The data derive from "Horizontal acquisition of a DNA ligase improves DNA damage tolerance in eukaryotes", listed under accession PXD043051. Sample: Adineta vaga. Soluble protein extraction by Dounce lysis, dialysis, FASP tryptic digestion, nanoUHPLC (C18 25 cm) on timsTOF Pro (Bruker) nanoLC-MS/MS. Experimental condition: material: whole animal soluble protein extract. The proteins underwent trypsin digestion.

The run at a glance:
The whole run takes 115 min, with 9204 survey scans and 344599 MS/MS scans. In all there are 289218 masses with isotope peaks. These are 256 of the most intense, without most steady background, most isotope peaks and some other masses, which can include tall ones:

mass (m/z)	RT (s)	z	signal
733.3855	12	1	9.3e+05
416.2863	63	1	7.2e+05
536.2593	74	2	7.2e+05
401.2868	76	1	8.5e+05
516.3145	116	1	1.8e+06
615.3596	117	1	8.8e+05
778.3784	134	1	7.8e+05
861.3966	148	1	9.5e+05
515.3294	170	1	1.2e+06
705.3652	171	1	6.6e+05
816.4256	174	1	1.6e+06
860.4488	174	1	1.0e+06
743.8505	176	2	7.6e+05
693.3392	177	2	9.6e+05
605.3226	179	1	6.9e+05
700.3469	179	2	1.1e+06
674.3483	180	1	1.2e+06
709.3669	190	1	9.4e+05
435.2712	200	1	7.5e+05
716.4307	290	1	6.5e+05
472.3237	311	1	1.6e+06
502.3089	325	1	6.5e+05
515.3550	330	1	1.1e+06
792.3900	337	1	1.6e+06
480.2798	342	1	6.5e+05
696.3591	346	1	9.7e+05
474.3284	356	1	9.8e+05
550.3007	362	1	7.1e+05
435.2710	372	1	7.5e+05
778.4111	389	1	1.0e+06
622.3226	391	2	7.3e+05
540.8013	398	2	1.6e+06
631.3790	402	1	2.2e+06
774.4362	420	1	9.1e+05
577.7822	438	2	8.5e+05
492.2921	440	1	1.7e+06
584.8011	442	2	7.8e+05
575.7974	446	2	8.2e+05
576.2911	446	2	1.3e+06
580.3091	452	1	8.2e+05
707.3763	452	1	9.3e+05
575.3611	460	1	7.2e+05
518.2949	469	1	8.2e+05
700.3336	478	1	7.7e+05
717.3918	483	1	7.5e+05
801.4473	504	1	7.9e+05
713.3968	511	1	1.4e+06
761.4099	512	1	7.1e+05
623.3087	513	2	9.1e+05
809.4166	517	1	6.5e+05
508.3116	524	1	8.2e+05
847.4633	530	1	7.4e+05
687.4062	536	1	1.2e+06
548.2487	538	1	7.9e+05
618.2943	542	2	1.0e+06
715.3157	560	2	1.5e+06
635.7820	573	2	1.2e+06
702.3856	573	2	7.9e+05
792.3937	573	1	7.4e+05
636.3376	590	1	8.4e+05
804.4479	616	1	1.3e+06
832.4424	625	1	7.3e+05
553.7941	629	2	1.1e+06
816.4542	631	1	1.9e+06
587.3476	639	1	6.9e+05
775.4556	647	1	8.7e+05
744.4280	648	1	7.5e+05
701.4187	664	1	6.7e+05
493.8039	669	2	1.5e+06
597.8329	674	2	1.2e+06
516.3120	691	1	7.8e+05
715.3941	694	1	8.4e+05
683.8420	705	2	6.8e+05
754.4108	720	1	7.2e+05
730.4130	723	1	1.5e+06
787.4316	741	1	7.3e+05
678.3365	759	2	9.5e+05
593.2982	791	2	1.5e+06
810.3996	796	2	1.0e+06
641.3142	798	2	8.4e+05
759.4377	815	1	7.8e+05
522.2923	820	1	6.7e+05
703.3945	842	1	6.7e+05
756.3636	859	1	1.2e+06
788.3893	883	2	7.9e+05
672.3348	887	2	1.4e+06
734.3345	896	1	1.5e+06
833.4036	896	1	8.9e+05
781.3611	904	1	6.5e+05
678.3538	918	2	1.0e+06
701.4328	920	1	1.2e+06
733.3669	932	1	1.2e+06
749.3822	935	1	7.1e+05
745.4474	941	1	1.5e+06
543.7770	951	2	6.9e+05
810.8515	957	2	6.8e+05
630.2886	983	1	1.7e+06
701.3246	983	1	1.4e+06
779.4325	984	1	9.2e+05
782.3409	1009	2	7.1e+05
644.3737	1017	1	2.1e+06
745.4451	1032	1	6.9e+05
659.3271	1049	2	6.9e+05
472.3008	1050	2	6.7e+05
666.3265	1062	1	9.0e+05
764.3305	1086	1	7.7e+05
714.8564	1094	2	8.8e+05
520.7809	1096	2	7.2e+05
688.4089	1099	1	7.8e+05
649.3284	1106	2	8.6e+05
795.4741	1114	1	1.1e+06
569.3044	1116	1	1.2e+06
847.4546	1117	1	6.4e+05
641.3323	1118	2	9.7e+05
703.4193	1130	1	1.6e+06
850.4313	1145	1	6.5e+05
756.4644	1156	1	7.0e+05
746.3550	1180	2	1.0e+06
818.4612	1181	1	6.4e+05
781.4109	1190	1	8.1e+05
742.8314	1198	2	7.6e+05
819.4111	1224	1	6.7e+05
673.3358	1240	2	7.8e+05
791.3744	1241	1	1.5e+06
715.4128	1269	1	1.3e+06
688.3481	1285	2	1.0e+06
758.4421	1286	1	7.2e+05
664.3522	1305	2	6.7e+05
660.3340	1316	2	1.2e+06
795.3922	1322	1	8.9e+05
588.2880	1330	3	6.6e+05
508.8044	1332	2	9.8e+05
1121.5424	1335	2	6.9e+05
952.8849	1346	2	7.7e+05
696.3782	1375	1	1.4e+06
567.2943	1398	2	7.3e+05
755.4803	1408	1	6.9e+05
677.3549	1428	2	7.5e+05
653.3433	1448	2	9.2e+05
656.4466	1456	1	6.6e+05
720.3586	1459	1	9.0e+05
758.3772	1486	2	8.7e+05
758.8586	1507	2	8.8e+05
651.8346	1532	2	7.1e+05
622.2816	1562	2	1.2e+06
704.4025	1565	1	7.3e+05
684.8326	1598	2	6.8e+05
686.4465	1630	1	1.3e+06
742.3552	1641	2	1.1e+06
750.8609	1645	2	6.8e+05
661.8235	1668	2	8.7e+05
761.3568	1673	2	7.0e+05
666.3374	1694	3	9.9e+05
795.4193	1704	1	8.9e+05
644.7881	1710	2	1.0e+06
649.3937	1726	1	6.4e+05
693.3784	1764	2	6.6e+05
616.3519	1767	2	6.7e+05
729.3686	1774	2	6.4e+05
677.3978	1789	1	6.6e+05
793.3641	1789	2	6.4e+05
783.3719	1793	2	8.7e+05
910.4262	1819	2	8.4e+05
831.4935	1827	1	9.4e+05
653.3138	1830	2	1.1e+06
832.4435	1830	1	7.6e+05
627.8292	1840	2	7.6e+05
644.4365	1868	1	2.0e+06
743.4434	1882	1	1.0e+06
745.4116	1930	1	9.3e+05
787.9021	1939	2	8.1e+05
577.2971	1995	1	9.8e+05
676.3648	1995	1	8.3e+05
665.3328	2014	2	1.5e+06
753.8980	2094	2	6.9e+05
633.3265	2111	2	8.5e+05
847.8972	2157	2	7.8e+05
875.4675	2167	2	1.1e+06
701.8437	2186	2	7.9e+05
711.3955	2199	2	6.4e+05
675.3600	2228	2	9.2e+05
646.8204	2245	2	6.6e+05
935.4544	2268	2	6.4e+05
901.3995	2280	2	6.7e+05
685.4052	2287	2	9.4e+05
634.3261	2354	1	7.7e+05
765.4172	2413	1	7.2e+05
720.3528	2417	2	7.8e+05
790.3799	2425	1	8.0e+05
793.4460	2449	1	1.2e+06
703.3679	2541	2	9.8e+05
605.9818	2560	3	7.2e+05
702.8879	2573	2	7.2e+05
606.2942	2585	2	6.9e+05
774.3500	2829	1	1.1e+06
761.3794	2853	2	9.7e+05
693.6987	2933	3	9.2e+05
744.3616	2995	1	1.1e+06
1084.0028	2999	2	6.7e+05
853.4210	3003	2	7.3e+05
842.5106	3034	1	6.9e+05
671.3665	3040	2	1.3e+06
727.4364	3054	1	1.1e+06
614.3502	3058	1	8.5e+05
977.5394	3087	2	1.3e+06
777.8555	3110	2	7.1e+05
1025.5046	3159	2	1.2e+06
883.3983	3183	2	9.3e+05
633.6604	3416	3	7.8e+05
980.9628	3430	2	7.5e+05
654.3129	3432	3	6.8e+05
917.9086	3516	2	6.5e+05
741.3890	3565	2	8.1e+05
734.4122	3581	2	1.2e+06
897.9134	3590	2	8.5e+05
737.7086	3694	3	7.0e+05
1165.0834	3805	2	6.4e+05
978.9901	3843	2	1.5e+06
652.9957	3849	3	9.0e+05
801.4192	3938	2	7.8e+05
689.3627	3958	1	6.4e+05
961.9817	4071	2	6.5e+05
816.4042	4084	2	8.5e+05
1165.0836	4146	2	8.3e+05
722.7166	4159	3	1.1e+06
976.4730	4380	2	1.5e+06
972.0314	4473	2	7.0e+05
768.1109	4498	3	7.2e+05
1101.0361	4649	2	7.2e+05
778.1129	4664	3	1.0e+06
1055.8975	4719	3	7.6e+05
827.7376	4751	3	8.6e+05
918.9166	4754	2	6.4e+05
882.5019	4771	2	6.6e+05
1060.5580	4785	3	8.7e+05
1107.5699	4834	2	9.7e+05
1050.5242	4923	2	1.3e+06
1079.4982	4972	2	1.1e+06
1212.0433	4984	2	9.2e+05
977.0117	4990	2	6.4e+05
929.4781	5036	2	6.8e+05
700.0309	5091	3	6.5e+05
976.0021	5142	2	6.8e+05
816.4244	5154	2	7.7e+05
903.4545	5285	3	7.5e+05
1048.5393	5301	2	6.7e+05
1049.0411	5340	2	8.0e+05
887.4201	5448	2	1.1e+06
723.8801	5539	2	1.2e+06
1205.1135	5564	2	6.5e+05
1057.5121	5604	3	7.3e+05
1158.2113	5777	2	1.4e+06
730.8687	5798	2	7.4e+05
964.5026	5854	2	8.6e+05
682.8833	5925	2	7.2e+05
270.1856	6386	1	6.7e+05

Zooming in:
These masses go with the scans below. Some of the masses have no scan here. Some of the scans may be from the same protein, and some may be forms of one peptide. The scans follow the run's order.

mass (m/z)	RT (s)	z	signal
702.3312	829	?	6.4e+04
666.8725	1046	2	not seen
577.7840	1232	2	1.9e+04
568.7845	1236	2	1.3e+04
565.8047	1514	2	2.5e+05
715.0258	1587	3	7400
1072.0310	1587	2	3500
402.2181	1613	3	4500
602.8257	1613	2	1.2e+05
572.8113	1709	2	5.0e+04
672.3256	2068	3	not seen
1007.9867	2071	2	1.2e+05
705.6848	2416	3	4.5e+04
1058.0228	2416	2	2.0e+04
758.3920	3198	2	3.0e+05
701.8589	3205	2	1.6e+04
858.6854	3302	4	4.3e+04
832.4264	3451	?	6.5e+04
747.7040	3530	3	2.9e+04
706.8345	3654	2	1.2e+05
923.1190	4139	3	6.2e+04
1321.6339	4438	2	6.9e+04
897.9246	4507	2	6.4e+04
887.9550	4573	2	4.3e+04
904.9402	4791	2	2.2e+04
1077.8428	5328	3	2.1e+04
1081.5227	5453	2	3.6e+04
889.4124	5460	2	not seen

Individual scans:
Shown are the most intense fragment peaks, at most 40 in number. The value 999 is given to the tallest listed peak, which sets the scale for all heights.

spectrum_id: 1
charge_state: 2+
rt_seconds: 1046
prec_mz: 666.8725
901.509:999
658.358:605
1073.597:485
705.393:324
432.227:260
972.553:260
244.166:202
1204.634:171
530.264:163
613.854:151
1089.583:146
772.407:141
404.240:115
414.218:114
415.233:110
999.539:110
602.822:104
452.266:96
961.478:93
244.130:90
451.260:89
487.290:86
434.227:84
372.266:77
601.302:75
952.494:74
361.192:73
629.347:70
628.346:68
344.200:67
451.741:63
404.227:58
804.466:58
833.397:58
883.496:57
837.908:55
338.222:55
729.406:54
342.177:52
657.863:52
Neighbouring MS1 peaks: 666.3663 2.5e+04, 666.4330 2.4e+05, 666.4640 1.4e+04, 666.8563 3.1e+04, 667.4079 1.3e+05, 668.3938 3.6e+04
Ion assignments:
- internal DK, 244.130
- y2, 244.166
- y6-H2O++, 344.200
- b3, 361.192
- y3, 372.266
- b4-H2O, 414.218
- internal APVF, 415.233
- b4, 432.227
- y8++, 451.260
- y4, 487.290
- internal PVFAD, 530.264
- y11++, 602.822
- b6, 628.346
- prec-H2O++, 657.863
- prec-NH3++, 658.358
- y6, 705.393
- y7, 804.466
- y8-H2O, 883.496
- y8, 901.509
- b9, 961.478
- y9, 972.553
- y10, 1073.597
- b10, 1089.583
- y11, 1204.634
Best candidate: KMTAPVFADKPK
Match confidence: 0.99
Could also be: none
From: non-specific serine/threonine protein kinase (EDS130_LOCUS7710, A0A813X2V2, Adineta ricciae)

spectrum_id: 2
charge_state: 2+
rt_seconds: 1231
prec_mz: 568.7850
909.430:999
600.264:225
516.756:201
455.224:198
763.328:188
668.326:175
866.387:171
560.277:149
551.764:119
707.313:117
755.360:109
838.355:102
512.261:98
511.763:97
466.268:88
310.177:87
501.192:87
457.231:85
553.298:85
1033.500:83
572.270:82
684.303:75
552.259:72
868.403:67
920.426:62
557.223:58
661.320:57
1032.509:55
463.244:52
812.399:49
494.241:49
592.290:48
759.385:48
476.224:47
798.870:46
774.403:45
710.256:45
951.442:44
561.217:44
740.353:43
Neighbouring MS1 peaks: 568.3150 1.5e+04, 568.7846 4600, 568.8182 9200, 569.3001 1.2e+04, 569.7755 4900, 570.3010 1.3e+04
Ion assignments:
- y2, 310.177
- y9++, 455.224
- y4, 466.268
- y10++, 511.763
- y10++ iso1, 512.261
- y5, 553.298
- prec-NH3++, 560.277
- y6, 668.326
- y7, 755.360
- y9, 909.430
Best candidate: NLAT(-h2o)SDSGVYK
Match confidence: 0.85
Could also be: none
From: non-specific serine/threonine protein kinase (EDS130_LOCUS7710, A0A813X2V2, Adineta ricciae)

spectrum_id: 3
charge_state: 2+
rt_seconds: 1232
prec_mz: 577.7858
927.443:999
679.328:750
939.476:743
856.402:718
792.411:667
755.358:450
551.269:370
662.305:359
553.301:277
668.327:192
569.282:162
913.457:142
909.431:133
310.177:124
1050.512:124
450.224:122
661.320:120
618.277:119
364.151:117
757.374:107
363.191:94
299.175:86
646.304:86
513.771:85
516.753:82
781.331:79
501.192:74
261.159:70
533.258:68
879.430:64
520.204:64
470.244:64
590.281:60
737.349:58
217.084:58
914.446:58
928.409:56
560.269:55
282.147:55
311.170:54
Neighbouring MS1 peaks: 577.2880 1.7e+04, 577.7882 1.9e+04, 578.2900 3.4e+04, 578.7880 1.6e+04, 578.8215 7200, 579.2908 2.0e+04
Against scan 2, this peptide measures about 18.00 Da heavier. Shared peaks include that scan's y2, y5, y6 and y7. Moved by the same mass: that scan's y9 to 927.443.
Ion assignments:
- b3-NH3, 282.147
- b3, 299.175
- y2, 310.177
- y5, 553.301
- prec-NH3++, 569.282
- y6, 668.327
- y7-H2O, 737.349
- y7, 755.358
- y8, 856.402
- y9-H2O, 909.431
- y9, 927.443
Best candidate: NLATSDSGVYK
Match confidence: 0.99
Could also be: none
From: non-specific serine/threonine protein kinase (EDS130_LOCUS7710, A0A813X2V2, Adineta ricciae)

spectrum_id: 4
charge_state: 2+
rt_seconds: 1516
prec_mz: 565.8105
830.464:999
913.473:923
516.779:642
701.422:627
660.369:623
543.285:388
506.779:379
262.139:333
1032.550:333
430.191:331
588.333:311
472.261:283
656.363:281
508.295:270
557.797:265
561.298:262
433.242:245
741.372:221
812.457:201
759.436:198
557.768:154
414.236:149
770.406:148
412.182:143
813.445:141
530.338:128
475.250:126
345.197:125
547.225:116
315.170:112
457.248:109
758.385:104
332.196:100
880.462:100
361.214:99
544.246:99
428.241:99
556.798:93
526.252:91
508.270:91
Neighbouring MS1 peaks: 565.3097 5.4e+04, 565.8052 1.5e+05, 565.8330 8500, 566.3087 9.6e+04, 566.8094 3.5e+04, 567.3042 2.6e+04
Ion assignments:
- y2, 262.139
- internal GKE, 315.170
- y3, 361.214
- b4-H2O, 412.182
- b4, 430.191
- y4-H2O, 457.248
- y4, 475.250
- y9++, 508.295
- b5-NH3, 526.252
- b5, 543.285
- prec-H2O++, 556.798
- y5, 588.333
- b6, 656.363
- y6, 701.422
- b7, 770.406
- y7-H2O, 812.457
- y7-NH3, 813.445
- y7, 830.464
Best candidate: DGKELLNVDK
Match confidence: 0.99
Could also be: none
From: non-specific serine/threonine protein kinase (EDS130_LOCUS7710, A0A813X2V2, Adineta ricciae)

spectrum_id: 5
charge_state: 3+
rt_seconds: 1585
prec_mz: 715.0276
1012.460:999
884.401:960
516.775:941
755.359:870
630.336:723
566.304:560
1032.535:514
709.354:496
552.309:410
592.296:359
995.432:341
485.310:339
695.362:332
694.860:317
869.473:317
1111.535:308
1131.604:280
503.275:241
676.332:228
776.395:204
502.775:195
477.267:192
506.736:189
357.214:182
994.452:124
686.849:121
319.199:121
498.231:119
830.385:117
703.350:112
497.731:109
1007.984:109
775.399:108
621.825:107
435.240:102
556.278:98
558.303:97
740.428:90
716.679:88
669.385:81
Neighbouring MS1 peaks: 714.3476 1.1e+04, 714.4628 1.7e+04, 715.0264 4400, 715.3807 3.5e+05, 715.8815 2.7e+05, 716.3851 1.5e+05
Ion assignments:
- y3, 319.199
- b8++, 435.240
- y5, 477.267
- y9-H2O++, 497.731
- y9-H2O++ iso1, 498.231
- y9++, 506.736
- b9++, 516.775
- b10++, 566.304
- y6, 592.296
- b11-NH3++, 621.825
- b11++, 630.336
- b12++, 694.860
- b12++ iso1, 695.362
- prec-NH3+++, 709.354
- y7, 755.359
- b13++, 776.395
- b8, 869.473
- y8, 884.401
- y9-H2O, 994.452
- y9-NH3, 995.432
- y18++, 1007.984
- y9, 1012.460
- b9, 1032.535
- y10, 1111.535
- b10, 1131.604
Best candidate: KEIKPSADYVQEYDGTTAK
Match confidence: 0.99
Could also be: none
From: non-specific serine/threonine protein kinase (EDS130_LOCUS7710, A0A813X2V2, Adineta ricciae)

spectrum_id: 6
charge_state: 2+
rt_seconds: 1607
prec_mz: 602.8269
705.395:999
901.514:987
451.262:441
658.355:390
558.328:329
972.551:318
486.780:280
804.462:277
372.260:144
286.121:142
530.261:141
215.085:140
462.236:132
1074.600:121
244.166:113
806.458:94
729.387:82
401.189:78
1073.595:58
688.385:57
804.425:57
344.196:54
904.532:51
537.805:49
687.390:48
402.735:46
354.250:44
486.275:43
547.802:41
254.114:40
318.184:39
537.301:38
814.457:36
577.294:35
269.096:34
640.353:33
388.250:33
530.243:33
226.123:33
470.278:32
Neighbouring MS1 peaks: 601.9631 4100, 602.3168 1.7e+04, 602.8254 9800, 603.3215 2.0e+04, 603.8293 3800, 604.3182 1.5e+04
Relative to scan 1, the neutral mass is about 128.09 Da lighter. Shared peaks include that scan's y2, y3, y6, y7, y8, y8++, y9 and y10.
Ion assignments:
- b2-H2O, 215.085
- y2, 244.166
- b3-H2O, 286.121
- internal VFA, 318.184
- y6-H2O++, 344.196
- y3-H2O, 354.250
- y3, 372.260
- b4, 401.189
- y7++, 402.735
- y8++, 451.262
- internal FADK, 462.236
- y9++, 486.780
- internal PVFAD, 530.261
- y10++, 537.301
- y10++ iso1, 537.805
- y5, 558.328
- internal PVFADK, 658.355
- y6-H2O, 687.390
- y6, 705.395
- y7, 804.462
- y8, 901.514
- y9, 972.551
- y10, 1073.595
Best candidate: MTAPVFADKPK
Match confidence: 0.99
Could also be: none
From: non-specific serine/threonine protein kinase (EDS130_LOCUS7710, A0A813X2V2, Adineta ricciae)

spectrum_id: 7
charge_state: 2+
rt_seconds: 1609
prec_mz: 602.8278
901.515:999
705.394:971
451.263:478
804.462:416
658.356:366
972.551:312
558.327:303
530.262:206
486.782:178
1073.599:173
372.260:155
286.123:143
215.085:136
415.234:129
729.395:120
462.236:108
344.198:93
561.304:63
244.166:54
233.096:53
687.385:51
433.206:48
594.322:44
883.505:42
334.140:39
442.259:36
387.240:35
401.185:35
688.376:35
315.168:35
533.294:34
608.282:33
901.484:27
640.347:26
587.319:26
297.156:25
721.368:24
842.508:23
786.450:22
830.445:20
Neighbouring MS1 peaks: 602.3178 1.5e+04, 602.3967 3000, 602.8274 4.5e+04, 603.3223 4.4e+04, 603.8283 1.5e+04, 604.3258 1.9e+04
Same precursor as scan 6 and at about the same time. Shared peaks include that scan's y5, y6, y7, y8, y8++, y9, y9++ and y10.
Ion assignments:
- b2-H2O, 215.085
- b2, 233.096
- y2, 244.166
- b3-H2O, 286.123
- internal ADK, 315.168
- internal FAD, 334.140
- y6-H2O++, 344.198
- y3, 372.260
- b4, 401.185
- internal APVF, 415.234
- internal VFAD, 433.206
- y8-H2O++, 442.259
- y8++, 451.263
- internal FADK, 462.236
- y9++, 486.782
- internal PVFAD, 530.262
- y5, 558.327
- internal PVFADK, 658.356
- y6-H2O, 687.385
- y6, 705.394
- y7-H2O, 786.450
- y7, 804.462
- y8-H2O, 883.505
- y8, 901.515
- y9, 972.551
- y10, 1073.599
Best candidate: MTAPVFADKPK
Match confidence: 0.99
Could also be: none
From: non-specific serine/threonine protein kinase (EDS130_LOCUS7710, A0A813X2V2, Adineta ricciae)

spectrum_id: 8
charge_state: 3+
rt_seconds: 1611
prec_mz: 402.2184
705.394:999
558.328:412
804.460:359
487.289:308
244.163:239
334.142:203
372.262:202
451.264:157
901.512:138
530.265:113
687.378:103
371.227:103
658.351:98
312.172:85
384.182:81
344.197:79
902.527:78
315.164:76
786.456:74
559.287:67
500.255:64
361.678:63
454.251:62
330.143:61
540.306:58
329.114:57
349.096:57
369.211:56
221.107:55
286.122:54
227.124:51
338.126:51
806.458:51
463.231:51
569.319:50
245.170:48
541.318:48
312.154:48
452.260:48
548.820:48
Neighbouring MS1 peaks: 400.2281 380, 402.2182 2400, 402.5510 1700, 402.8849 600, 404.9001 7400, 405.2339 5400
Same neutral mass as scan 6, at another charge and at about the same time. The peaks in common include scan 6's y2, y3, y5, y6, y7, y8 and y8++.
Ion assignments:
- y2, 244.163
- b3-H2O, 286.122
- internal FAD, 334.142
- y6-H2O++, 344.197
- y3, 372.262
- y8++, 451.264
- y4, 487.289
- b5, 500.255
- internal PVFAD, 530.265
- y5-H2O, 540.306
- y5, 558.328
- y6-H2O, 687.378
- y6, 705.394
- y7-H2O, 786.456
- y7, 804.460
- y8, 901.512
Best candidate: MTAPVFADKPK
Match confidence: 0.99
Could also be: none
From: non-specific serine/threonine protein kinase (EDS130_LOCUS7710, A0A813X2V2, Adineta ricciae)

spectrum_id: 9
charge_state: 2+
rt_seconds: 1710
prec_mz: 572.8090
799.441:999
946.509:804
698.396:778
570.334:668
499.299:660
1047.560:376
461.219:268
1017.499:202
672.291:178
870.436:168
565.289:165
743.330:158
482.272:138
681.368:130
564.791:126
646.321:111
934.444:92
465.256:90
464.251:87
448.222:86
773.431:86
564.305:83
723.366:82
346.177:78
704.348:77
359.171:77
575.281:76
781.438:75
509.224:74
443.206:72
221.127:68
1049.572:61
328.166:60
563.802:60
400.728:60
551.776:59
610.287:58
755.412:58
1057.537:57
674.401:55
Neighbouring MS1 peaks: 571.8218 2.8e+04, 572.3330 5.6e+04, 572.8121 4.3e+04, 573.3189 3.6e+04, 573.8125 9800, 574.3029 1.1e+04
Ion assignments:
- b3-H2O, 328.166
- b3, 346.177
- internal FTQA, 448.222
- y4-NH3, 482.272
- y4, 499.299
- prec-H2O++, 563.802
- prec-H2O++ iso1, 564.305
- y5, 570.334
- b5, 575.281
- b6, 646.321
- y6-NH3, 681.368
- y6, 698.396
- y7-H2O, 781.438
- y7, 799.441
- y8, 946.509
- y9, 1047.560
Best candidate: PTFTQAPQVR
Match confidence: 0.99
Could also be: none
From: non-specific serine/threonine protein kinase (EDS130_LOCUS7710, A0A813X2V2, Adineta ricciae)

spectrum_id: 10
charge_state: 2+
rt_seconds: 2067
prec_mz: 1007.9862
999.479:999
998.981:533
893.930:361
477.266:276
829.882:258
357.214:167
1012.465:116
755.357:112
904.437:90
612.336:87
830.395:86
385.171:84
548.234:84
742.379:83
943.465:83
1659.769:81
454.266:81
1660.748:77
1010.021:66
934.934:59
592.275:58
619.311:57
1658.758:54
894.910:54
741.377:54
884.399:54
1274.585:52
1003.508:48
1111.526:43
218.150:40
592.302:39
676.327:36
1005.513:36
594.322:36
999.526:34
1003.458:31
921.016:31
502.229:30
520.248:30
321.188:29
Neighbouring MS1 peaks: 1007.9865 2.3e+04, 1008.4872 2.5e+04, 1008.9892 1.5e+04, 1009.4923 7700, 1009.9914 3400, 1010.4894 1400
Relative to scan 5, this peptide measures about 128.10 Da lighter. Recurring here: that scan's y5, y6, y7, y8, y9 and y10. Moved by the same mass: that scan's b8 to 741.377 (b7 here), b9 to 904.437 (b8 here), b10 to 1003.508 (b9 here).
Ion assignments:
- y2, 218.150
- y5, 477.266
- y6, 592.302
- b7, 741.377
- y7, 755.357
- y8, 884.399
- b8, 904.437
- b17++, 934.934
- y17++, 943.465
- prec-H2O++, 998.981
- prec-NH3++, 999.479
- b9, 1003.508
- y9, 1012.465
- y10, 1111.526
- y11, 1274.585
Best candidate: EIKPSADYVQEYDGTTAK
Match confidence: 0.98
Could also be: none
From: non-specific serine/threonine protein kinase (EDS130_LOCUS7710, A0A813X2V2, Adineta ricciae)

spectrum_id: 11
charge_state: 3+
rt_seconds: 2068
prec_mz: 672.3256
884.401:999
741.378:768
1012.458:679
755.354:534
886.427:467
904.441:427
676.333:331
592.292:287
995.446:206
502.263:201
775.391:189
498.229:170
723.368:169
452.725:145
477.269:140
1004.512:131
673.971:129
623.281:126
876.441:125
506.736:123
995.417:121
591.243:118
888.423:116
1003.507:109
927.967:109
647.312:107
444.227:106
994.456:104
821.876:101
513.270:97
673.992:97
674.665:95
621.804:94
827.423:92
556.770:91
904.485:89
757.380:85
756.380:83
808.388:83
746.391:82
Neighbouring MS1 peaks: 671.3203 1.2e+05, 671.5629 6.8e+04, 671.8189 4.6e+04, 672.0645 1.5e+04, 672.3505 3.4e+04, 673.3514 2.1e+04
The same neutral mass as scan 10, at another charge and at about the same time. The peaks in common include that scan's b7, b8, b9, y5, y6, y7, y8 and y9.
Ion assignments:
- b8++, 452.725
- y5, 477.269
- b9++, 502.263
- y9++, 506.736
- y6, 592.292
- b11-H2O++, 621.804
- b7-H2O, 723.368
- b7, 741.378
- y7, 755.354
- a8, 876.441
- y8, 884.401
- b8-H2O, 886.427
- b8, 904.441
- y9-H2O, 994.456
- y9-NH3, 995.446
- b9, 1003.507
- b9 iso1, 1004.512
- y9, 1012.458
Best candidate: EIKPSADYVQEYDGTTAK
Match confidence: 0.90
Could also be: none
From: non-specific serine/threonine protein kinase (EDS130_LOCUS7710, A0A813X2V2, Adineta ricciae)

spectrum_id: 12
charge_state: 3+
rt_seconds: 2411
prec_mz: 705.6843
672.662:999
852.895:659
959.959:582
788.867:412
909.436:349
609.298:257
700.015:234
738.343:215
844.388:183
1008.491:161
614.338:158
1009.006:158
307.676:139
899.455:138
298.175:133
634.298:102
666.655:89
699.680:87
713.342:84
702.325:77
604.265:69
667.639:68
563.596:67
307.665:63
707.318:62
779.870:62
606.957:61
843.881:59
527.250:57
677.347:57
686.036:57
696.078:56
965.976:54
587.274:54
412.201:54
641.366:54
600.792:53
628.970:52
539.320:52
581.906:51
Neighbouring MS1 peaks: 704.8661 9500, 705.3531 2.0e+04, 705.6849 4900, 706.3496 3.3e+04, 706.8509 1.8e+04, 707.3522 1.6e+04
Ion assignments:
- b3, 298.175
- y5++, 307.676
- b5, 539.320
- y10-NH3++, 600.792
- internal PVYED, 604.265
- y10++, 609.298
- y5, 614.338
- y17+++, 672.662
- prec-H2O+++, 699.680
- prec-NH3+++, 700.015
- y12++, 738.343
- y13-H2O++, 779.870
- y13++, 788.867
- y14-H2O++, 843.881
- y14-NH3++, 844.388
- y14++, 852.895
- y15++, 909.436
- y16++, 959.959
- y17++, 1008.491
Best candidate: VPTIQTEEPVYEDEGPRR
Match confidence: 0.90
Could also be: none
From: non-specific serine/threonine protein kinase (EDS130_LOCUS7710, A0A813X2V2, Adineta ricciae)

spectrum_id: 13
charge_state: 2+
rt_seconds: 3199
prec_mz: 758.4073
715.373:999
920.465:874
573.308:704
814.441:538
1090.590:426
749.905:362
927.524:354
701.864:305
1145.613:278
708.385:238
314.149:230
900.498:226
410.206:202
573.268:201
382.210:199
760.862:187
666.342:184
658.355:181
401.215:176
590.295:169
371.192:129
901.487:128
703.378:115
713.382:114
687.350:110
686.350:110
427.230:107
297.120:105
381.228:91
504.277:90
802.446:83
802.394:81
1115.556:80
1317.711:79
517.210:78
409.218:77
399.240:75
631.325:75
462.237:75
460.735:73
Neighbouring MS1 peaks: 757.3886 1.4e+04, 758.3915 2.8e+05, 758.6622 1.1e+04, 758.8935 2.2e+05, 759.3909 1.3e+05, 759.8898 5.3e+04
Ion assignments:
- b4, 371.192
- y7++, 460.735
- y9++, 573.308
- y11++, 666.342
- y12++, 701.864
- y5, 708.385
- y7, 920.465
- y9, 1145.613
Best candidate: IAADPKPDLFWSR
Match confidence: 0.80
Could also be: none
From: a variant or close relative of non-specific serine/threonine protein kinase (EDS130_LOCUS7710, A0A813X2V2, Adineta ricciae), if the peptide is right

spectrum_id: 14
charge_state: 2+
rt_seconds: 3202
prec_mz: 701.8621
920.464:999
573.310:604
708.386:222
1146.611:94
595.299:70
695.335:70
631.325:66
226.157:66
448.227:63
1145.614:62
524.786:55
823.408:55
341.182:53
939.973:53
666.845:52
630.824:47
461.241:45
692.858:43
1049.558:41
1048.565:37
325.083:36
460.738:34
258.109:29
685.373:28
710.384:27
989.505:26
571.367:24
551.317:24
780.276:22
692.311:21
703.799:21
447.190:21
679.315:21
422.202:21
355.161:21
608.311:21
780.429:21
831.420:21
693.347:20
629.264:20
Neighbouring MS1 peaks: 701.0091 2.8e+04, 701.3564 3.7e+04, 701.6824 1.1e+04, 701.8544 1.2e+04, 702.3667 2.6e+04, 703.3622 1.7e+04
Ion assignments:
- internal PK, 226.157
- b3, 258.109
- internal DPK, 341.182
- b4, 355.161
- y3, 448.227
- y7++, 460.738
- y8++, 524.786
- internal PKPDL, 551.317
- y9++, 573.310
- y4, 595.299
- y10++, 630.824
- y10++ iso1, 631.325
- prec-H2O++, 692.858
- prec-NH3++, 693.347
- b7, 695.335
- y5, 708.386
- y6, 823.408
- y7, 920.464
- y8, 1048.565
- y9, 1145.614
Best candidate: AADPKPDLFWSR
Match confidence: 0.99
Could also be: none
From: a variant or close relative of non-specific serine/threonine protein kinase (EDS130_LOCUS7710, A0A813X2V2, Adineta ricciae)

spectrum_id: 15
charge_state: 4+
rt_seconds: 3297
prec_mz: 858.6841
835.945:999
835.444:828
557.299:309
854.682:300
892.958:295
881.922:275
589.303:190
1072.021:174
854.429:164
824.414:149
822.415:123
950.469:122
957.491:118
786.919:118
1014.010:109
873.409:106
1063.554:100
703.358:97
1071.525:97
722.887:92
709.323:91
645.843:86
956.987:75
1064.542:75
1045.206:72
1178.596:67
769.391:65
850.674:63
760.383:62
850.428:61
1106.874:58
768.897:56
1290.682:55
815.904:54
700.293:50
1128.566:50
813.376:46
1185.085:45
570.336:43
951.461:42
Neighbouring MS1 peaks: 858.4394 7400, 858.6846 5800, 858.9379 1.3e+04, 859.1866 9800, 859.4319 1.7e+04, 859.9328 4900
Ion assignments:
- y16+++, 557.299
- y5, 570.336
- b11++, 589.303
- b12++, 645.843
- b13++, 703.358
- b7, 709.323
- b14++, 760.383
- b15-NH3++, 815.904
- b8, 822.415
- b15++, 824.414
- y16++, 835.444
- y16++ iso1, 835.945
- prec-NH3++++, 854.429
- prec-NH3++++ iso1, 854.682
- b16-NH3++, 873.409
- b16++, 881.922
- y17++, 892.958
- b9, 950.469
- y18++, 956.987
- y18++ iso1, 957.491
- y19++, 1014.010
- b10, 1063.554
- y20++, 1071.525
- y20++ iso1, 1072.021
- y31+++, 1106.874
- y22++, 1185.085
- b12, 1290.682
Best candidate: LGESNAHIQLNLDNQDASAT(-h2o)GRPTFTQAPQVR
Match confidence: 0.10
Could also be: LGESNAHIQLNLDNQDASATGRPT(-h2o)FTQAPQVR 0.10; LGESNAHIQLNLDNQDASATGRPTFT(-h2o)QAPQVR 0.10; LGESNAHIQLNLDNQDAS(-h2o)ATGRPTFTQAPQVR 0.05
Same sequence; the site is what is uncertain.
From: non-specific serine/threonine protein kinase (EDS130_LOCUS7710, A0A813X2V2, Adineta ricciae), if the peptide is right

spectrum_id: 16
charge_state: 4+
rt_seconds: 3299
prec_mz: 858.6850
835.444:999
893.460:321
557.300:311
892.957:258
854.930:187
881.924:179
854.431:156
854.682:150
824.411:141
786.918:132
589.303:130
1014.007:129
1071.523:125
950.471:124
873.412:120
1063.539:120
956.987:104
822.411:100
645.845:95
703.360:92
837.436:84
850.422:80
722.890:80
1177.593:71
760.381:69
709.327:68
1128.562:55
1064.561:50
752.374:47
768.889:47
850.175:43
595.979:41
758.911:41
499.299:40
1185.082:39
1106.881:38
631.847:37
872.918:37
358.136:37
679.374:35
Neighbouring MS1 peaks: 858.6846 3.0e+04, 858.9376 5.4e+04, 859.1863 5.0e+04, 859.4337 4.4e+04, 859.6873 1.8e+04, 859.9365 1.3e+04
Ion assignments:
- internal DNQ, 358.136
- y4, 499.299
- y16+++, 557.300
- b11++, 589.303
- b12++, 645.845
- y12++, 679.374
- b13++, 703.360
- b7, 709.327
- y21+++, 752.374
- b14++, 760.381
- b8, 822.411
- b15++, 824.411
- y16++, 835.444
- prec-NH3++++, 854.431
- prec-NH3++++ iso1, 854.682
- prec-NH3++++ iso2, 854.930
- b16-H2O++, 872.918
- b16-NH3++, 873.412
- b16++, 881.924
- y17++, 892.957
- y17++ iso1, 893.460
- b9, 950.471
- y18++, 956.987
- y19++, 1014.007
- y20++, 1071.523
- y31+++, 1106.881
- b11, 1177.593
- y22++, 1185.082
Best candidate: LGESNAHIQLNLDNQDASAT(-h2o)GRPTFTQAPQVR
Match confidence: 0.20
Could also be: LGESNAHIQLNLDNQDAS(-h2o)ATGRPTFTQAPQVR 0.15
Same sequence; the site is what is uncertain.
From: non-specific serine/threonine protein kinase (EDS130_LOCUS7710, A0A813X2V2, Adineta ricciae), if the peptide is right

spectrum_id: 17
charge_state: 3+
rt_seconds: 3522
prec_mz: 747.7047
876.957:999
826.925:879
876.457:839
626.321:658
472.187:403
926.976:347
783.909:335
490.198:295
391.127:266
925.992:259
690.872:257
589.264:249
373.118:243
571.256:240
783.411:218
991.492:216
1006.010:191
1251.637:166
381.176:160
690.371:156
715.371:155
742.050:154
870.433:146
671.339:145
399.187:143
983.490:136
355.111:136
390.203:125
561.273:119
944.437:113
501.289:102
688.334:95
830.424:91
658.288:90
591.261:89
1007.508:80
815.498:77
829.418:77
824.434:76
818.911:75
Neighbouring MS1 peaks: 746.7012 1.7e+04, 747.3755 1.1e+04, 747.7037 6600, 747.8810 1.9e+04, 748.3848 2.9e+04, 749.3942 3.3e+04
Ion assignments:
- b3-H2O, 373.118
- b3, 391.127
- b4-H2O, 472.187
- b4, 490.198
- a5, 561.273
- b5-H2O, 571.256
- b5, 589.264
- y12++, 626.321
- b6-H2O, 658.288
- y13++, 690.371
- y13++ iso1, 690.872
- y7, 715.371
- y14++, 783.411
- y14++ iso1, 783.909
- y15++, 826.925
- y8, 829.418
- y16++, 876.457
- y16++ iso1, 876.957
- y17++, 925.992
- y9, 944.437
- y18++, 1006.010
- y12, 1251.637
Best candidate: ETC(cam)VVSWKPPLDNGGAP(ox)IER
Match confidence: 0.65
Could also be: none
From: a variant or close relative of non-specific serine/threonine protein kinase (EDS130_LOCUS7710, A0A813X2V2, Adineta ricciae), if the peptide is right

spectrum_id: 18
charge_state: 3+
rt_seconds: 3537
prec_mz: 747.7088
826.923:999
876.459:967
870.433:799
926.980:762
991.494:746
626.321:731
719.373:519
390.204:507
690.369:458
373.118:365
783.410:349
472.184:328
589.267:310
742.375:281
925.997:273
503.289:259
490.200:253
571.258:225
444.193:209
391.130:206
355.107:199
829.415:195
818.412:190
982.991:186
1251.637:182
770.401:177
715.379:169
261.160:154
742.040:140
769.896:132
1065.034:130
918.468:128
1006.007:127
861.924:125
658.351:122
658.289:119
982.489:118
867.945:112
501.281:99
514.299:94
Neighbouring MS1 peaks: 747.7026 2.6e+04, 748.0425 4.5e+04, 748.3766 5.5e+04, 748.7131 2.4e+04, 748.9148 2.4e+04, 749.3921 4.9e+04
Ion assignments:
- b3-H2O, 373.118
- b3, 391.130
- b4-H2O, 472.184
- b4, 490.200
- internal VSWK, 501.281
- b5-H2O, 571.258
- b5, 589.267
- y12++, 626.321
- b6-H2O, 658.289
- y6, 658.351
- y13++, 690.369
- y7, 715.379
- prec-NH3+++, 742.040
- prec-NH3+++ iso1, 742.375
- y14++, 783.410
- y15-NH3++, 818.412
- y15++, 826.923
- y8, 829.415
- y16-NH3++, 867.945
- y16++, 876.459
- y17++, 925.997
- y18++, 1006.007
- y12, 1251.637
Best candidate: ETC(cam)VVSWKPPLDNGGAP(ox)IER
Match confidence: 0.30
Could also be: none
From: a variant or close relative of non-specific serine/threonine protein kinase (EDS130_LOCUS7710, A0A813X2V2, Adineta ricciae), if the peptide is right

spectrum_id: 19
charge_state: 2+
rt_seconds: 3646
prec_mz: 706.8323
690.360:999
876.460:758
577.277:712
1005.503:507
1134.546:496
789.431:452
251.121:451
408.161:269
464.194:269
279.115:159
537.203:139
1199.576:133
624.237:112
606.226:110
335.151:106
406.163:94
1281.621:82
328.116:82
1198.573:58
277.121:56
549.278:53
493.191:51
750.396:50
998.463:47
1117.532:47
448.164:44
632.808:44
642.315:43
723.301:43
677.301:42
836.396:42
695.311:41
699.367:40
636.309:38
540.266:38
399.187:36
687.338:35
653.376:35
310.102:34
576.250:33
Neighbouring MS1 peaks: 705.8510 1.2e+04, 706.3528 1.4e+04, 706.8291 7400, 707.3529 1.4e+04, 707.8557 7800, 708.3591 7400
Ion assignments:
- a2, 251.121
- internal FE, 277.121
- b2, 279.115
- y2, 335.151
- internal FEE, 406.163
- b3, 408.161
- y3, 464.194
- internal FEES, 493.191
- b4, 537.203
- y4, 577.277
- b5-H2O, 606.226
- b5, 624.237
- y10-NH3++, 632.808
- y5, 690.360
- a6, 695.311
- b6, 723.301
- y6, 789.431
- b7, 836.396
- y7, 876.460
- y8, 1005.503
- y9-NH3, 1117.532
- y9, 1134.546
- y10, 1281.621
Best candidate: MFEESVLLEC(cam)R
Match confidence: 0.99
Could also be: none
From: non-specific serine/threonine protein kinase (EDS130_LOCUS7710, A0A813X2V2, Adineta ricciae)

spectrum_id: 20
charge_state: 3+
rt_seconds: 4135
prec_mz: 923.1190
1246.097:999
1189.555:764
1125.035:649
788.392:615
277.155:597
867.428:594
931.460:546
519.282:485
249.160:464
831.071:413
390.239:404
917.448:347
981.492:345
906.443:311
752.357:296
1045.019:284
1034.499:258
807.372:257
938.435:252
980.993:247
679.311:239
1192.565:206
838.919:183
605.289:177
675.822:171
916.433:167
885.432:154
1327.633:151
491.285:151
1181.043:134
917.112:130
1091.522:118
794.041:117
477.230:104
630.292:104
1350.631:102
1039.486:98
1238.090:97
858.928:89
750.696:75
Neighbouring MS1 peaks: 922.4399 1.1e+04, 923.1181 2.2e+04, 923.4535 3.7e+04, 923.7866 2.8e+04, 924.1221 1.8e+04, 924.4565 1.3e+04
Ion assignments: no ion series assigned
Best candidate: not identified

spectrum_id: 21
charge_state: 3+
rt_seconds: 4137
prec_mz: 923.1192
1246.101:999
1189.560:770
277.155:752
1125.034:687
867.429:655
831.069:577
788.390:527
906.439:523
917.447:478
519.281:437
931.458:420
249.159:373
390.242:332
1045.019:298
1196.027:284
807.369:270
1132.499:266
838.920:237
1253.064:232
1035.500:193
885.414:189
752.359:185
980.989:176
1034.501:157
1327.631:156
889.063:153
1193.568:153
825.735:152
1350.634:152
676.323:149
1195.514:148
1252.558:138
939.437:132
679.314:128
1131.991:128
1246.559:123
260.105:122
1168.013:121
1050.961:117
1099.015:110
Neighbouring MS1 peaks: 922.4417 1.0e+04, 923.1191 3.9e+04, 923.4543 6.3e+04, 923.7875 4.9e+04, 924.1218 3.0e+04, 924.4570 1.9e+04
Ion assignments: no ion series assigned
Best candidate: no peptide assigned

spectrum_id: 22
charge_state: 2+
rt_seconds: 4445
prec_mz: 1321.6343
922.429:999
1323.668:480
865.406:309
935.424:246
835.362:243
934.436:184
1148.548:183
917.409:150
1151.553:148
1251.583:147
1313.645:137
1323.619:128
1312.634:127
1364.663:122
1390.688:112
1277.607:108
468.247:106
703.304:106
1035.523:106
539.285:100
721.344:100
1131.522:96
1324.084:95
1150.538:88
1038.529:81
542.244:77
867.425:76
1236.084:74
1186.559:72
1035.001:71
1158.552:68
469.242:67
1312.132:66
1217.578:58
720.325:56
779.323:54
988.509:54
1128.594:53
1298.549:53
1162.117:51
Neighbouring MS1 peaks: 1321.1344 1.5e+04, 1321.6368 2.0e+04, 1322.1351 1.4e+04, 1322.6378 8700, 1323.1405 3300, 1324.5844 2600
Ion assignments: no ion series assigned
Best candidate: unidentified

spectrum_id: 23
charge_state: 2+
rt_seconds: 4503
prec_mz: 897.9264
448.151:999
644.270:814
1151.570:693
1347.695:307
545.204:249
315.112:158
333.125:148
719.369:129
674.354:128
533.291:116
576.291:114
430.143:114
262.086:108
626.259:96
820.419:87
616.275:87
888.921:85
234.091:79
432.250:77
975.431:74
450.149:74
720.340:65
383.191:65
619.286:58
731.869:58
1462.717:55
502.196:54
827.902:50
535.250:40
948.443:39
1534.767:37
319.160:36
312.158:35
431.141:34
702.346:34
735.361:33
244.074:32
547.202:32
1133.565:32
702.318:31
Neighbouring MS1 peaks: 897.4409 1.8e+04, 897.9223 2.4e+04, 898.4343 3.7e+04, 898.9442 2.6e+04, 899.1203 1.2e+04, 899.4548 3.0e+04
Ion assignments:
- a2, 234.091
- b2-H2O, 244.074
- b2, 262.086
- internal DPV, 312.158
- b3-H2O, 315.112
- y3, 319.160
- b3, 333.125
- internal ADPV, 383.191
- b4-H2O, 430.143
- y4, 432.250
- b4, 448.151
- y5, 533.291
- b5, 545.204
- y10++, 576.291
- a6, 616.275
- internal PSFTW, 619.286
- b6-H2O, 626.259
- b6, 644.270
- y12++, 674.354
- y6-NH3, 702.346
- y6, 719.369
- internal PSFTWT, 720.340
- y13++, 731.869
- y7, 820.419
- prec-H2O++, 888.921
- b9, 975.431
- y10-H2O, 1133.565
- y10, 1151.570
- y12, 1347.695
- y13, 1462.717
Best candidate: C(cam)TADPVPSFTWTLDGK
Match confidence: 0.99
Could also be: none
From: non-specific serine/threonine protein kinase (EDS130_LOCUS7710, A0A813X2V2, Adineta ricciae)

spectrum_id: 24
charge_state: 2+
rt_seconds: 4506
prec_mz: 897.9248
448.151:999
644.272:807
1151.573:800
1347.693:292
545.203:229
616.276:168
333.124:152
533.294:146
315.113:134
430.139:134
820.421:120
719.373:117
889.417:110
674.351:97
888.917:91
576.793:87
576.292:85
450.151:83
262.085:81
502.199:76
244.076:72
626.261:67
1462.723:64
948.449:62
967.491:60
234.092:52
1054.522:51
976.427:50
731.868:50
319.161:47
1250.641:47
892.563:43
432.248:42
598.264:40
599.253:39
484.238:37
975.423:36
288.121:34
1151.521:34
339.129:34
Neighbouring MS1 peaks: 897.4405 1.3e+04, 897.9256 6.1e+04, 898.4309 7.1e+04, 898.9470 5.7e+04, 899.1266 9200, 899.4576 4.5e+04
Same precursor as scan 23 and at about the same time. Recurring here: that scan's y6, y7, y10, y10++, y12, y12++, y13 and y13++.
Ion assignments:
- a2, 234.092
- b2-H2O, 244.076
- b2, 262.085
- internal TAD, 288.121
- b3-H2O, 315.113
- y3, 319.161
- b3, 333.124
- b4-H2O, 430.139
- y4, 432.248
- b4, 448.151
- y5, 533.294
- b5, 545.203
- y10++, 576.292
- y10++ iso1, 576.793
- a6, 616.276
- b6-H2O, 626.261
- b6, 644.272
- y12++, 674.351
- y6, 719.373
- y13++, 731.868
- y7, 820.421
- prec-H2O++, 888.917
- prec-NH3++, 889.417
- y8, 967.491
- b9, 975.423
- y9, 1054.522
- y10, 1151.573
- y11, 1250.641
- y12, 1347.693
- y13, 1462.723
Best candidate: C(cam)TADPVPSFTWTLDGK
Match confidence: 0.99
Could also be: none
From: non-specific serine/threonine protein kinase (EDS130_LOCUS7710, A0A813X2V2, Adineta ricciae)

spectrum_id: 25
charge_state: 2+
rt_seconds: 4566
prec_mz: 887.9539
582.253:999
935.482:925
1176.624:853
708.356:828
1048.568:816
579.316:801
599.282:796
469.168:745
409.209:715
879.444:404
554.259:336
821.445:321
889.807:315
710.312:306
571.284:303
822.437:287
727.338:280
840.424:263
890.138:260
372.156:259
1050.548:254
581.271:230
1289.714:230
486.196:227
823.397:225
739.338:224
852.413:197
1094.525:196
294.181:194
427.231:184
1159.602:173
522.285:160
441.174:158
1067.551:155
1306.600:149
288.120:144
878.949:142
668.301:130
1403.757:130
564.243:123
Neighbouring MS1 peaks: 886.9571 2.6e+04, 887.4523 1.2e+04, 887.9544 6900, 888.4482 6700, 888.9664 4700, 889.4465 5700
Ion assignments:
- y2, 294.181
- b5, 372.156
- y3, 409.209
- internal ANIQ, 427.231
- b6-NH3, 469.168
- b6, 486.196
- a7, 571.284
- y5, 579.316
- b7-H2O, 581.271
- b7-NH3, 582.253
- b7, 599.282
- y6, 708.356
- b8-NH3, 710.312
- b8, 727.338
- y7, 821.445
- b9-NH3, 823.397
- b9, 840.424
- prec-H2O++, 878.949
- prec-NH3++, 879.444
- y8, 935.482
- y9, 1048.568
- b11, 1067.551
- y10-NH3, 1159.602
- y10, 1176.624
- y11, 1289.714
- y12, 1403.757
Best candidate: GDGAANIQLNIEGIDFK
Match confidence: 0.99
Could also be: none
From: non-specific serine/threonine protein kinase (EDS130_LOCUS7710, A0A813X2V2, Adineta ricciae)

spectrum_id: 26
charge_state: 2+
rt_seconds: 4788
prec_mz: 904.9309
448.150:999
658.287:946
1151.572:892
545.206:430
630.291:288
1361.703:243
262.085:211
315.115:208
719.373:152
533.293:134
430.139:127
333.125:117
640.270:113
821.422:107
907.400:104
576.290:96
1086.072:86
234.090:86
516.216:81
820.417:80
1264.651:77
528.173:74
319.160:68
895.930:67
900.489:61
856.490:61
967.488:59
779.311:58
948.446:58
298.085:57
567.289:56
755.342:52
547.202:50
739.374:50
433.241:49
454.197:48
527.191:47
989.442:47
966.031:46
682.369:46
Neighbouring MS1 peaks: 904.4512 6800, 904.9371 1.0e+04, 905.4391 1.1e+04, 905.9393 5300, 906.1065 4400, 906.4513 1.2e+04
Ion assignments: no ion series assigned
Best candidate: unassigned

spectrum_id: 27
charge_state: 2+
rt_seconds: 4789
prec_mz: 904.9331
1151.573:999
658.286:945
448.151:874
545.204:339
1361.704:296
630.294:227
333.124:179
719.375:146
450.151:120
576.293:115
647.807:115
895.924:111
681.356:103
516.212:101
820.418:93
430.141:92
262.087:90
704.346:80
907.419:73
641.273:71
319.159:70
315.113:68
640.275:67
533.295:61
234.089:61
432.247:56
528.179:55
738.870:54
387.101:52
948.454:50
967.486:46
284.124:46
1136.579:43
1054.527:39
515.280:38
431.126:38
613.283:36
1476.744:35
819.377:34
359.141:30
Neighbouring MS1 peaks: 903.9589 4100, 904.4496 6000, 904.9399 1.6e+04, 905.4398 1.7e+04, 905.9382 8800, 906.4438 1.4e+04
Ion assignments:
- a2, 234.089
- b2, 262.087
- b3-H2O, 315.113
- y3, 319.159
- b3, 333.124
- y4, 432.247
- y5-H2O, 515.280
- y5, 533.295
- y10++, 576.293
- a6, 630.294
- b6-H2O, 640.275
- b6, 658.286
- y6, 719.375
- y13++, 738.870
- y7, 820.418
- prec-H2O++, 895.924
- y8, 967.486
- y9, 1054.527
- y10, 1151.573
- y13, 1476.744
Best candidate: C(cam)TAEPVPSFTWTLDGK
Match confidence: 0.99
Could also be: none
From: a variant or close relative of non-specific serine/threonine protein kinase (EDS130_LOCUS7710, A0A813X2V2, Adineta ricciae)

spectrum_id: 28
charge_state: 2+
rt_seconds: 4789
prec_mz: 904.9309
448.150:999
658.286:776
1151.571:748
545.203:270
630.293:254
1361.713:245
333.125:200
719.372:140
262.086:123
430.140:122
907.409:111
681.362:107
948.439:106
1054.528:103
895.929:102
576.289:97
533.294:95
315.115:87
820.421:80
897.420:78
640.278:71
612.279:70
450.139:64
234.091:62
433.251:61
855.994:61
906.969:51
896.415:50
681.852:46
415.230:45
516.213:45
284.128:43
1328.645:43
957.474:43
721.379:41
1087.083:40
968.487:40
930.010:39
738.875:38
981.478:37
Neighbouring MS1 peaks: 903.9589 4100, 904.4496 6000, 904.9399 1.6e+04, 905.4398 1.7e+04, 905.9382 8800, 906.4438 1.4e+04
Ion assignments: no ion series assigned
Best candidate: unknown

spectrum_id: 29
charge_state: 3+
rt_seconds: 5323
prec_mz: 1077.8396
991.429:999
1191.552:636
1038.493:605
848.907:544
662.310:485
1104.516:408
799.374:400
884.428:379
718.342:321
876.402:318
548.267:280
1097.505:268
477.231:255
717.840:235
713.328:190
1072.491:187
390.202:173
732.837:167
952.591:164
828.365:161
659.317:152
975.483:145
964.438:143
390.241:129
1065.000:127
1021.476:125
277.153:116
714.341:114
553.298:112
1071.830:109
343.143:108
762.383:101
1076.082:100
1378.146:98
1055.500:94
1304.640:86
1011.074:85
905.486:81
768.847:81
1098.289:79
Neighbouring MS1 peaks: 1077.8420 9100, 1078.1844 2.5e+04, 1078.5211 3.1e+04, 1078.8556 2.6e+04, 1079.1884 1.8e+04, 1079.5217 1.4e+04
Ion assignments:
- b2, 277.153
- y4, 390.202
- b3, 390.241
- y5, 477.231
- y6, 548.267
- b4, 553.298
- internal PNNAYV, 659.317
- y7, 662.310
- b5, 713.328
- y14++, 732.837
- b6, 828.365
- y9, 876.402
- y10, 991.429
- b8, 1038.493
- prec-H2O+++, 1071.830
- y21++, 1097.505
- y11, 1104.516
- y12, 1191.552
- y13, 1304.640
Best candidate: YLIYC(cam)DPLPNNAYVAC(cam)LSIDDVNASDAGK
Match confidence: 0.99
Could also be: none
From: non-specific serine/threonine protein kinase (EDS130_LOCUS7710, A0A813X2V2, Adineta ricciae)

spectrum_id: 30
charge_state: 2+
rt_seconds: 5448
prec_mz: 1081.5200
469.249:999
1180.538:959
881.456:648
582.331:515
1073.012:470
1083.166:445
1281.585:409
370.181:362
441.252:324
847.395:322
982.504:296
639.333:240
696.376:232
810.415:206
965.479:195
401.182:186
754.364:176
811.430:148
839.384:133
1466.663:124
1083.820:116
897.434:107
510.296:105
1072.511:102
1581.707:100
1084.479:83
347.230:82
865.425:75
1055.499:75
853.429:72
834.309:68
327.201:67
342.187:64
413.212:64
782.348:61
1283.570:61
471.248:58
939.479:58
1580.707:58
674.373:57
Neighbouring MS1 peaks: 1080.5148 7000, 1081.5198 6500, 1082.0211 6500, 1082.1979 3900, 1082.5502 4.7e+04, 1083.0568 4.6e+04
Ion assignments:
- internal VIN, 327.201
- a3, 342.187
- y3, 347.230
- b3, 370.181
- internal INNA, 413.212
- a4, 441.252
- b4, 469.249
- y4, 510.296
- b5, 582.331
- y5, 639.333
- b6, 696.376
- y6, 754.364
- y14-NH3++, 782.348
- b7, 810.415
- y15++, 847.395
- y7, 853.429
- b8, 881.456
- b9-NH3, 965.479
- b9, 982.504
- prec-H2O++, 1072.511
- prec-NH3++, 1073.012
- y10, 1180.538
- y11, 1281.585
- y13, 1466.663
- y14, 1580.707
- y14 iso1, 1581.707
Best candidate: C(pyrocam)ILVINNATPDDVDEYSIK
Match confidence: 0.70
Could also be: none
From: a variant or close relative of non-specific serine/threonine protein kinase (EDS130_LOCUS7710, A0A813X2V2, Adineta ricciae), if the peptide is right

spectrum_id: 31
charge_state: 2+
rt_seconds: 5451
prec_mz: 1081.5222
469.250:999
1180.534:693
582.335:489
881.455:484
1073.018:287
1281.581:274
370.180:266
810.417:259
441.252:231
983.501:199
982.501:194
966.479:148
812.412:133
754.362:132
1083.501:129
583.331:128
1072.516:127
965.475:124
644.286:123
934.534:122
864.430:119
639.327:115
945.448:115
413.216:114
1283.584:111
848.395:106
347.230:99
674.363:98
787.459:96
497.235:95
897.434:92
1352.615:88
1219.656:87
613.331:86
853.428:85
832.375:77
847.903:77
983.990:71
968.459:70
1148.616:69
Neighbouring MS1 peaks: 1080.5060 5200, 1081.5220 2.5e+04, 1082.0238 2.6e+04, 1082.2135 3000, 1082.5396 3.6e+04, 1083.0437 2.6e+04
Ion assignments:
- y3, 347.230
- b3, 370.180
- internal INNA, 413.216
- a4, 441.252
- b4, 469.250
- b5, 582.335
- y5, 639.327
- y6, 754.362
- b7, 810.417
- y7, 853.428
- b8-NH3, 864.430
- b8, 881.455
- b9-NH3, 965.475
- b9-NH3 iso1, 966.479
- y8, 968.459
- b9, 982.501
- b9 iso1, 983.501
- prec-H2O++, 1072.516
- prec-NH3++, 1073.018
- y9, 1083.501
- y10, 1180.534
- y11, 1281.581
- y12, 1352.615
Best candidate: C(pyrocam)ILVINNATPDDVDEYSIK
Match confidence: 0.70
Could also be: none
From: a variant or close relative of non-specific serine/threonine protein kinase (EDS130_LOCUS7710, A0A813X2V2, Adineta ricciae), if the peptide is right

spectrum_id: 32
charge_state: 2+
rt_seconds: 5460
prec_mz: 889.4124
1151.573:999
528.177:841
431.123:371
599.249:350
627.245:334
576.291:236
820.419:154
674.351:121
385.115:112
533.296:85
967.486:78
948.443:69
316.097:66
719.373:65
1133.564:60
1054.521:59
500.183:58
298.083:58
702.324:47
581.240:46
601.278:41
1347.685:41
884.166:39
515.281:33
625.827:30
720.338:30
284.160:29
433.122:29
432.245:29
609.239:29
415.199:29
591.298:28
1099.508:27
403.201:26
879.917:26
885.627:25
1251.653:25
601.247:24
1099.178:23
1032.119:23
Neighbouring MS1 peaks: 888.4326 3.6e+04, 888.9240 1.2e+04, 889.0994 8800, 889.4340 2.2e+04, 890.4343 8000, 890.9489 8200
Compared with scan 24, this peptide measures about 17.02 Da lighter. Shared peaks include scan 24's y6, y7, y8, y9, y10, y10++, y12 and y12++. Shifted by that mass: that scan's b3 to 316.097, b4 to 431.123, b5 to 528.177, b6 to 627.245.
Ion assignments:
- internal VPS, 284.160
- b3-H2O, 298.083
- b3, 316.097
- b4, 431.123
- y4, 432.245
- a5, 500.183
- y5-H2O, 515.281
- b5, 528.177
- y5, 533.296
- y10++, 576.291
- a6, 599.249
- b6-H2O, 609.239
- y11++, 625.827
- b6, 627.245
- y12++, 674.351
- y6, 719.373
- internal PSFTWT, 720.338
- y7, 820.419
- y8, 967.486
- y9, 1054.521
- y10-H2O, 1133.564
- y10, 1151.573
- y12, 1347.685
Best candidate: C(pyrocam)TADPVPSFTWTLDGK
Match confidence: 0.70
Could also be: none
From: non-specific serine/threonine protein kinase (EDS130_LOCUS7710, A0A813X2V2, Adineta ricciae), if the peptide is right

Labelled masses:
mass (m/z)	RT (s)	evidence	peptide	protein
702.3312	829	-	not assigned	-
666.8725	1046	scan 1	KMTAPVFADKPK	non-specific serine/threonine protein kinase (A0A813X2V2)
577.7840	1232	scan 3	NLATSDSGVYK	non-specific serine/threonine protein kinase (A0A813X2V2)
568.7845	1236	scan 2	NLAT(-h2o)SDSGVYK	non-specific serine/threonine protein kinase (A0A813X2V2)
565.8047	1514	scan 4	DGKELLNVDK	non-specific serine/threonine protein kinase (A0A813X2V2)
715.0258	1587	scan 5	KEIKPSADYVQEYDGTTAK	non-specific serine/threonine protein kinase (A0A813X2V2)
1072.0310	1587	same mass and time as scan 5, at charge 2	KEIKPSADYVQEYDGTTAK	non-specific serine/threonine protein kinase (A0A813X2V2)
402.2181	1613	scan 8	MTAPVFADKPK	non-specific serine/threonine protein kinase (A0A813X2V2)
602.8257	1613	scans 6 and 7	MTAPVFADKPK	non-specific serine/threonine protein kinase (A0A813X2V2)
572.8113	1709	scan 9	PTFTQAPQVR	non-specific serine/threonine protein kinase (A0A813X2V2)
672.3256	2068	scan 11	EIKPSADYVQEYDGTTAK	non-specific serine/threonine protein kinase (A0A813X2V2)
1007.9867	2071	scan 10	EIKPSADYVQEYDGTTAK	non-specific serine/threonine protein kinase (A0A813X2V2)
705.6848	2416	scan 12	VPTIQTEEPVYEDEGPRR	non-specific serine/threonine protein kinase (A0A813X2V2)
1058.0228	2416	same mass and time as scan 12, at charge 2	VPTIQTEEPVYEDEGPRR	non-specific serine/threonine protein kinase (A0A813X2V2)
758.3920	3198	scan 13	IAADPKPDLFWSR (uncertain)	a variant or close relative of non-specific serine/threonine protein kinase (A0A813X2V2), if the peptide is right
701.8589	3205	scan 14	AADPKPDLFWSR	a variant or close relative of non-specific serine/threonine protein kinase (A0A813X2V2)
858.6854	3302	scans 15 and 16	LGESNAHIQLNLDNQDASAT(-h2o)GRPTFTQAPQVR (only a guess)	non-specific serine/threonine protein kinase (A0A813X2V2), if the peptide is right
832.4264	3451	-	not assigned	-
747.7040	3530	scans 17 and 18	ETC(cam)VVSWKPPLDNGGAP(ox)IER (uncertain)	a variant or close relative of non-specific serine/threonine protein kinase (A0A813X2V2), if the peptide is right
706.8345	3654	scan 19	MFEESVLLEC(cam)R	non-specific serine/threonine protein kinase (A0A813X2V2)
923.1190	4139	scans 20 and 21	not assigned	-
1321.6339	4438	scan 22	not assigned	-
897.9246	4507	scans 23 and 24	C(cam)TADPVPSFTWTLDGK	non-specific serine/threonine protein kinase (A0A813X2V2)
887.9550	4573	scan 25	GDGAANIQLNIEGIDFK	non-specific serine/threonine protein kinase (A0A813X2V2)
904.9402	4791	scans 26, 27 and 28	C(cam)TAEPVPSFTWTLDGK	a variant or close relative of non-specific serine/threonine protein kinase (A0A813X2V2)
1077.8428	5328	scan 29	YLIYC(cam)DPLPNNAYVAC(cam)LSIDDVNASDAGK	non-specific serine/threonine protein kinase (A0A813X2V2)
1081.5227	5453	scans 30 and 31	C(pyrocam)ILVINNATPDDVDEYSIK (uncertain)	a variant or close relative of non-specific serine/threonine protein kinase (A0A813X2V2), if the peptide is right
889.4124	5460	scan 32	C(pyrocam)TADPVPSFTWTLDGK (uncertain)	non-specific serine/threonine protein kinase (A0A813X2V2), if the peptide is right

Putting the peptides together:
- Scans 1, 2, 3, 4, 5, 6, 7, 8, 9, 10, 11, 12, 14, 19, 23, 24, 25, 27 and 29: 14 peptides of non-specific serine/threonine protein kinase (EDS130_LOCUS7710, A0A813X2V2, Adineta ricciae) or of its close relatives. Scans 13, 15, 16, 17, 18, 30, 31 and 32 may belong here too.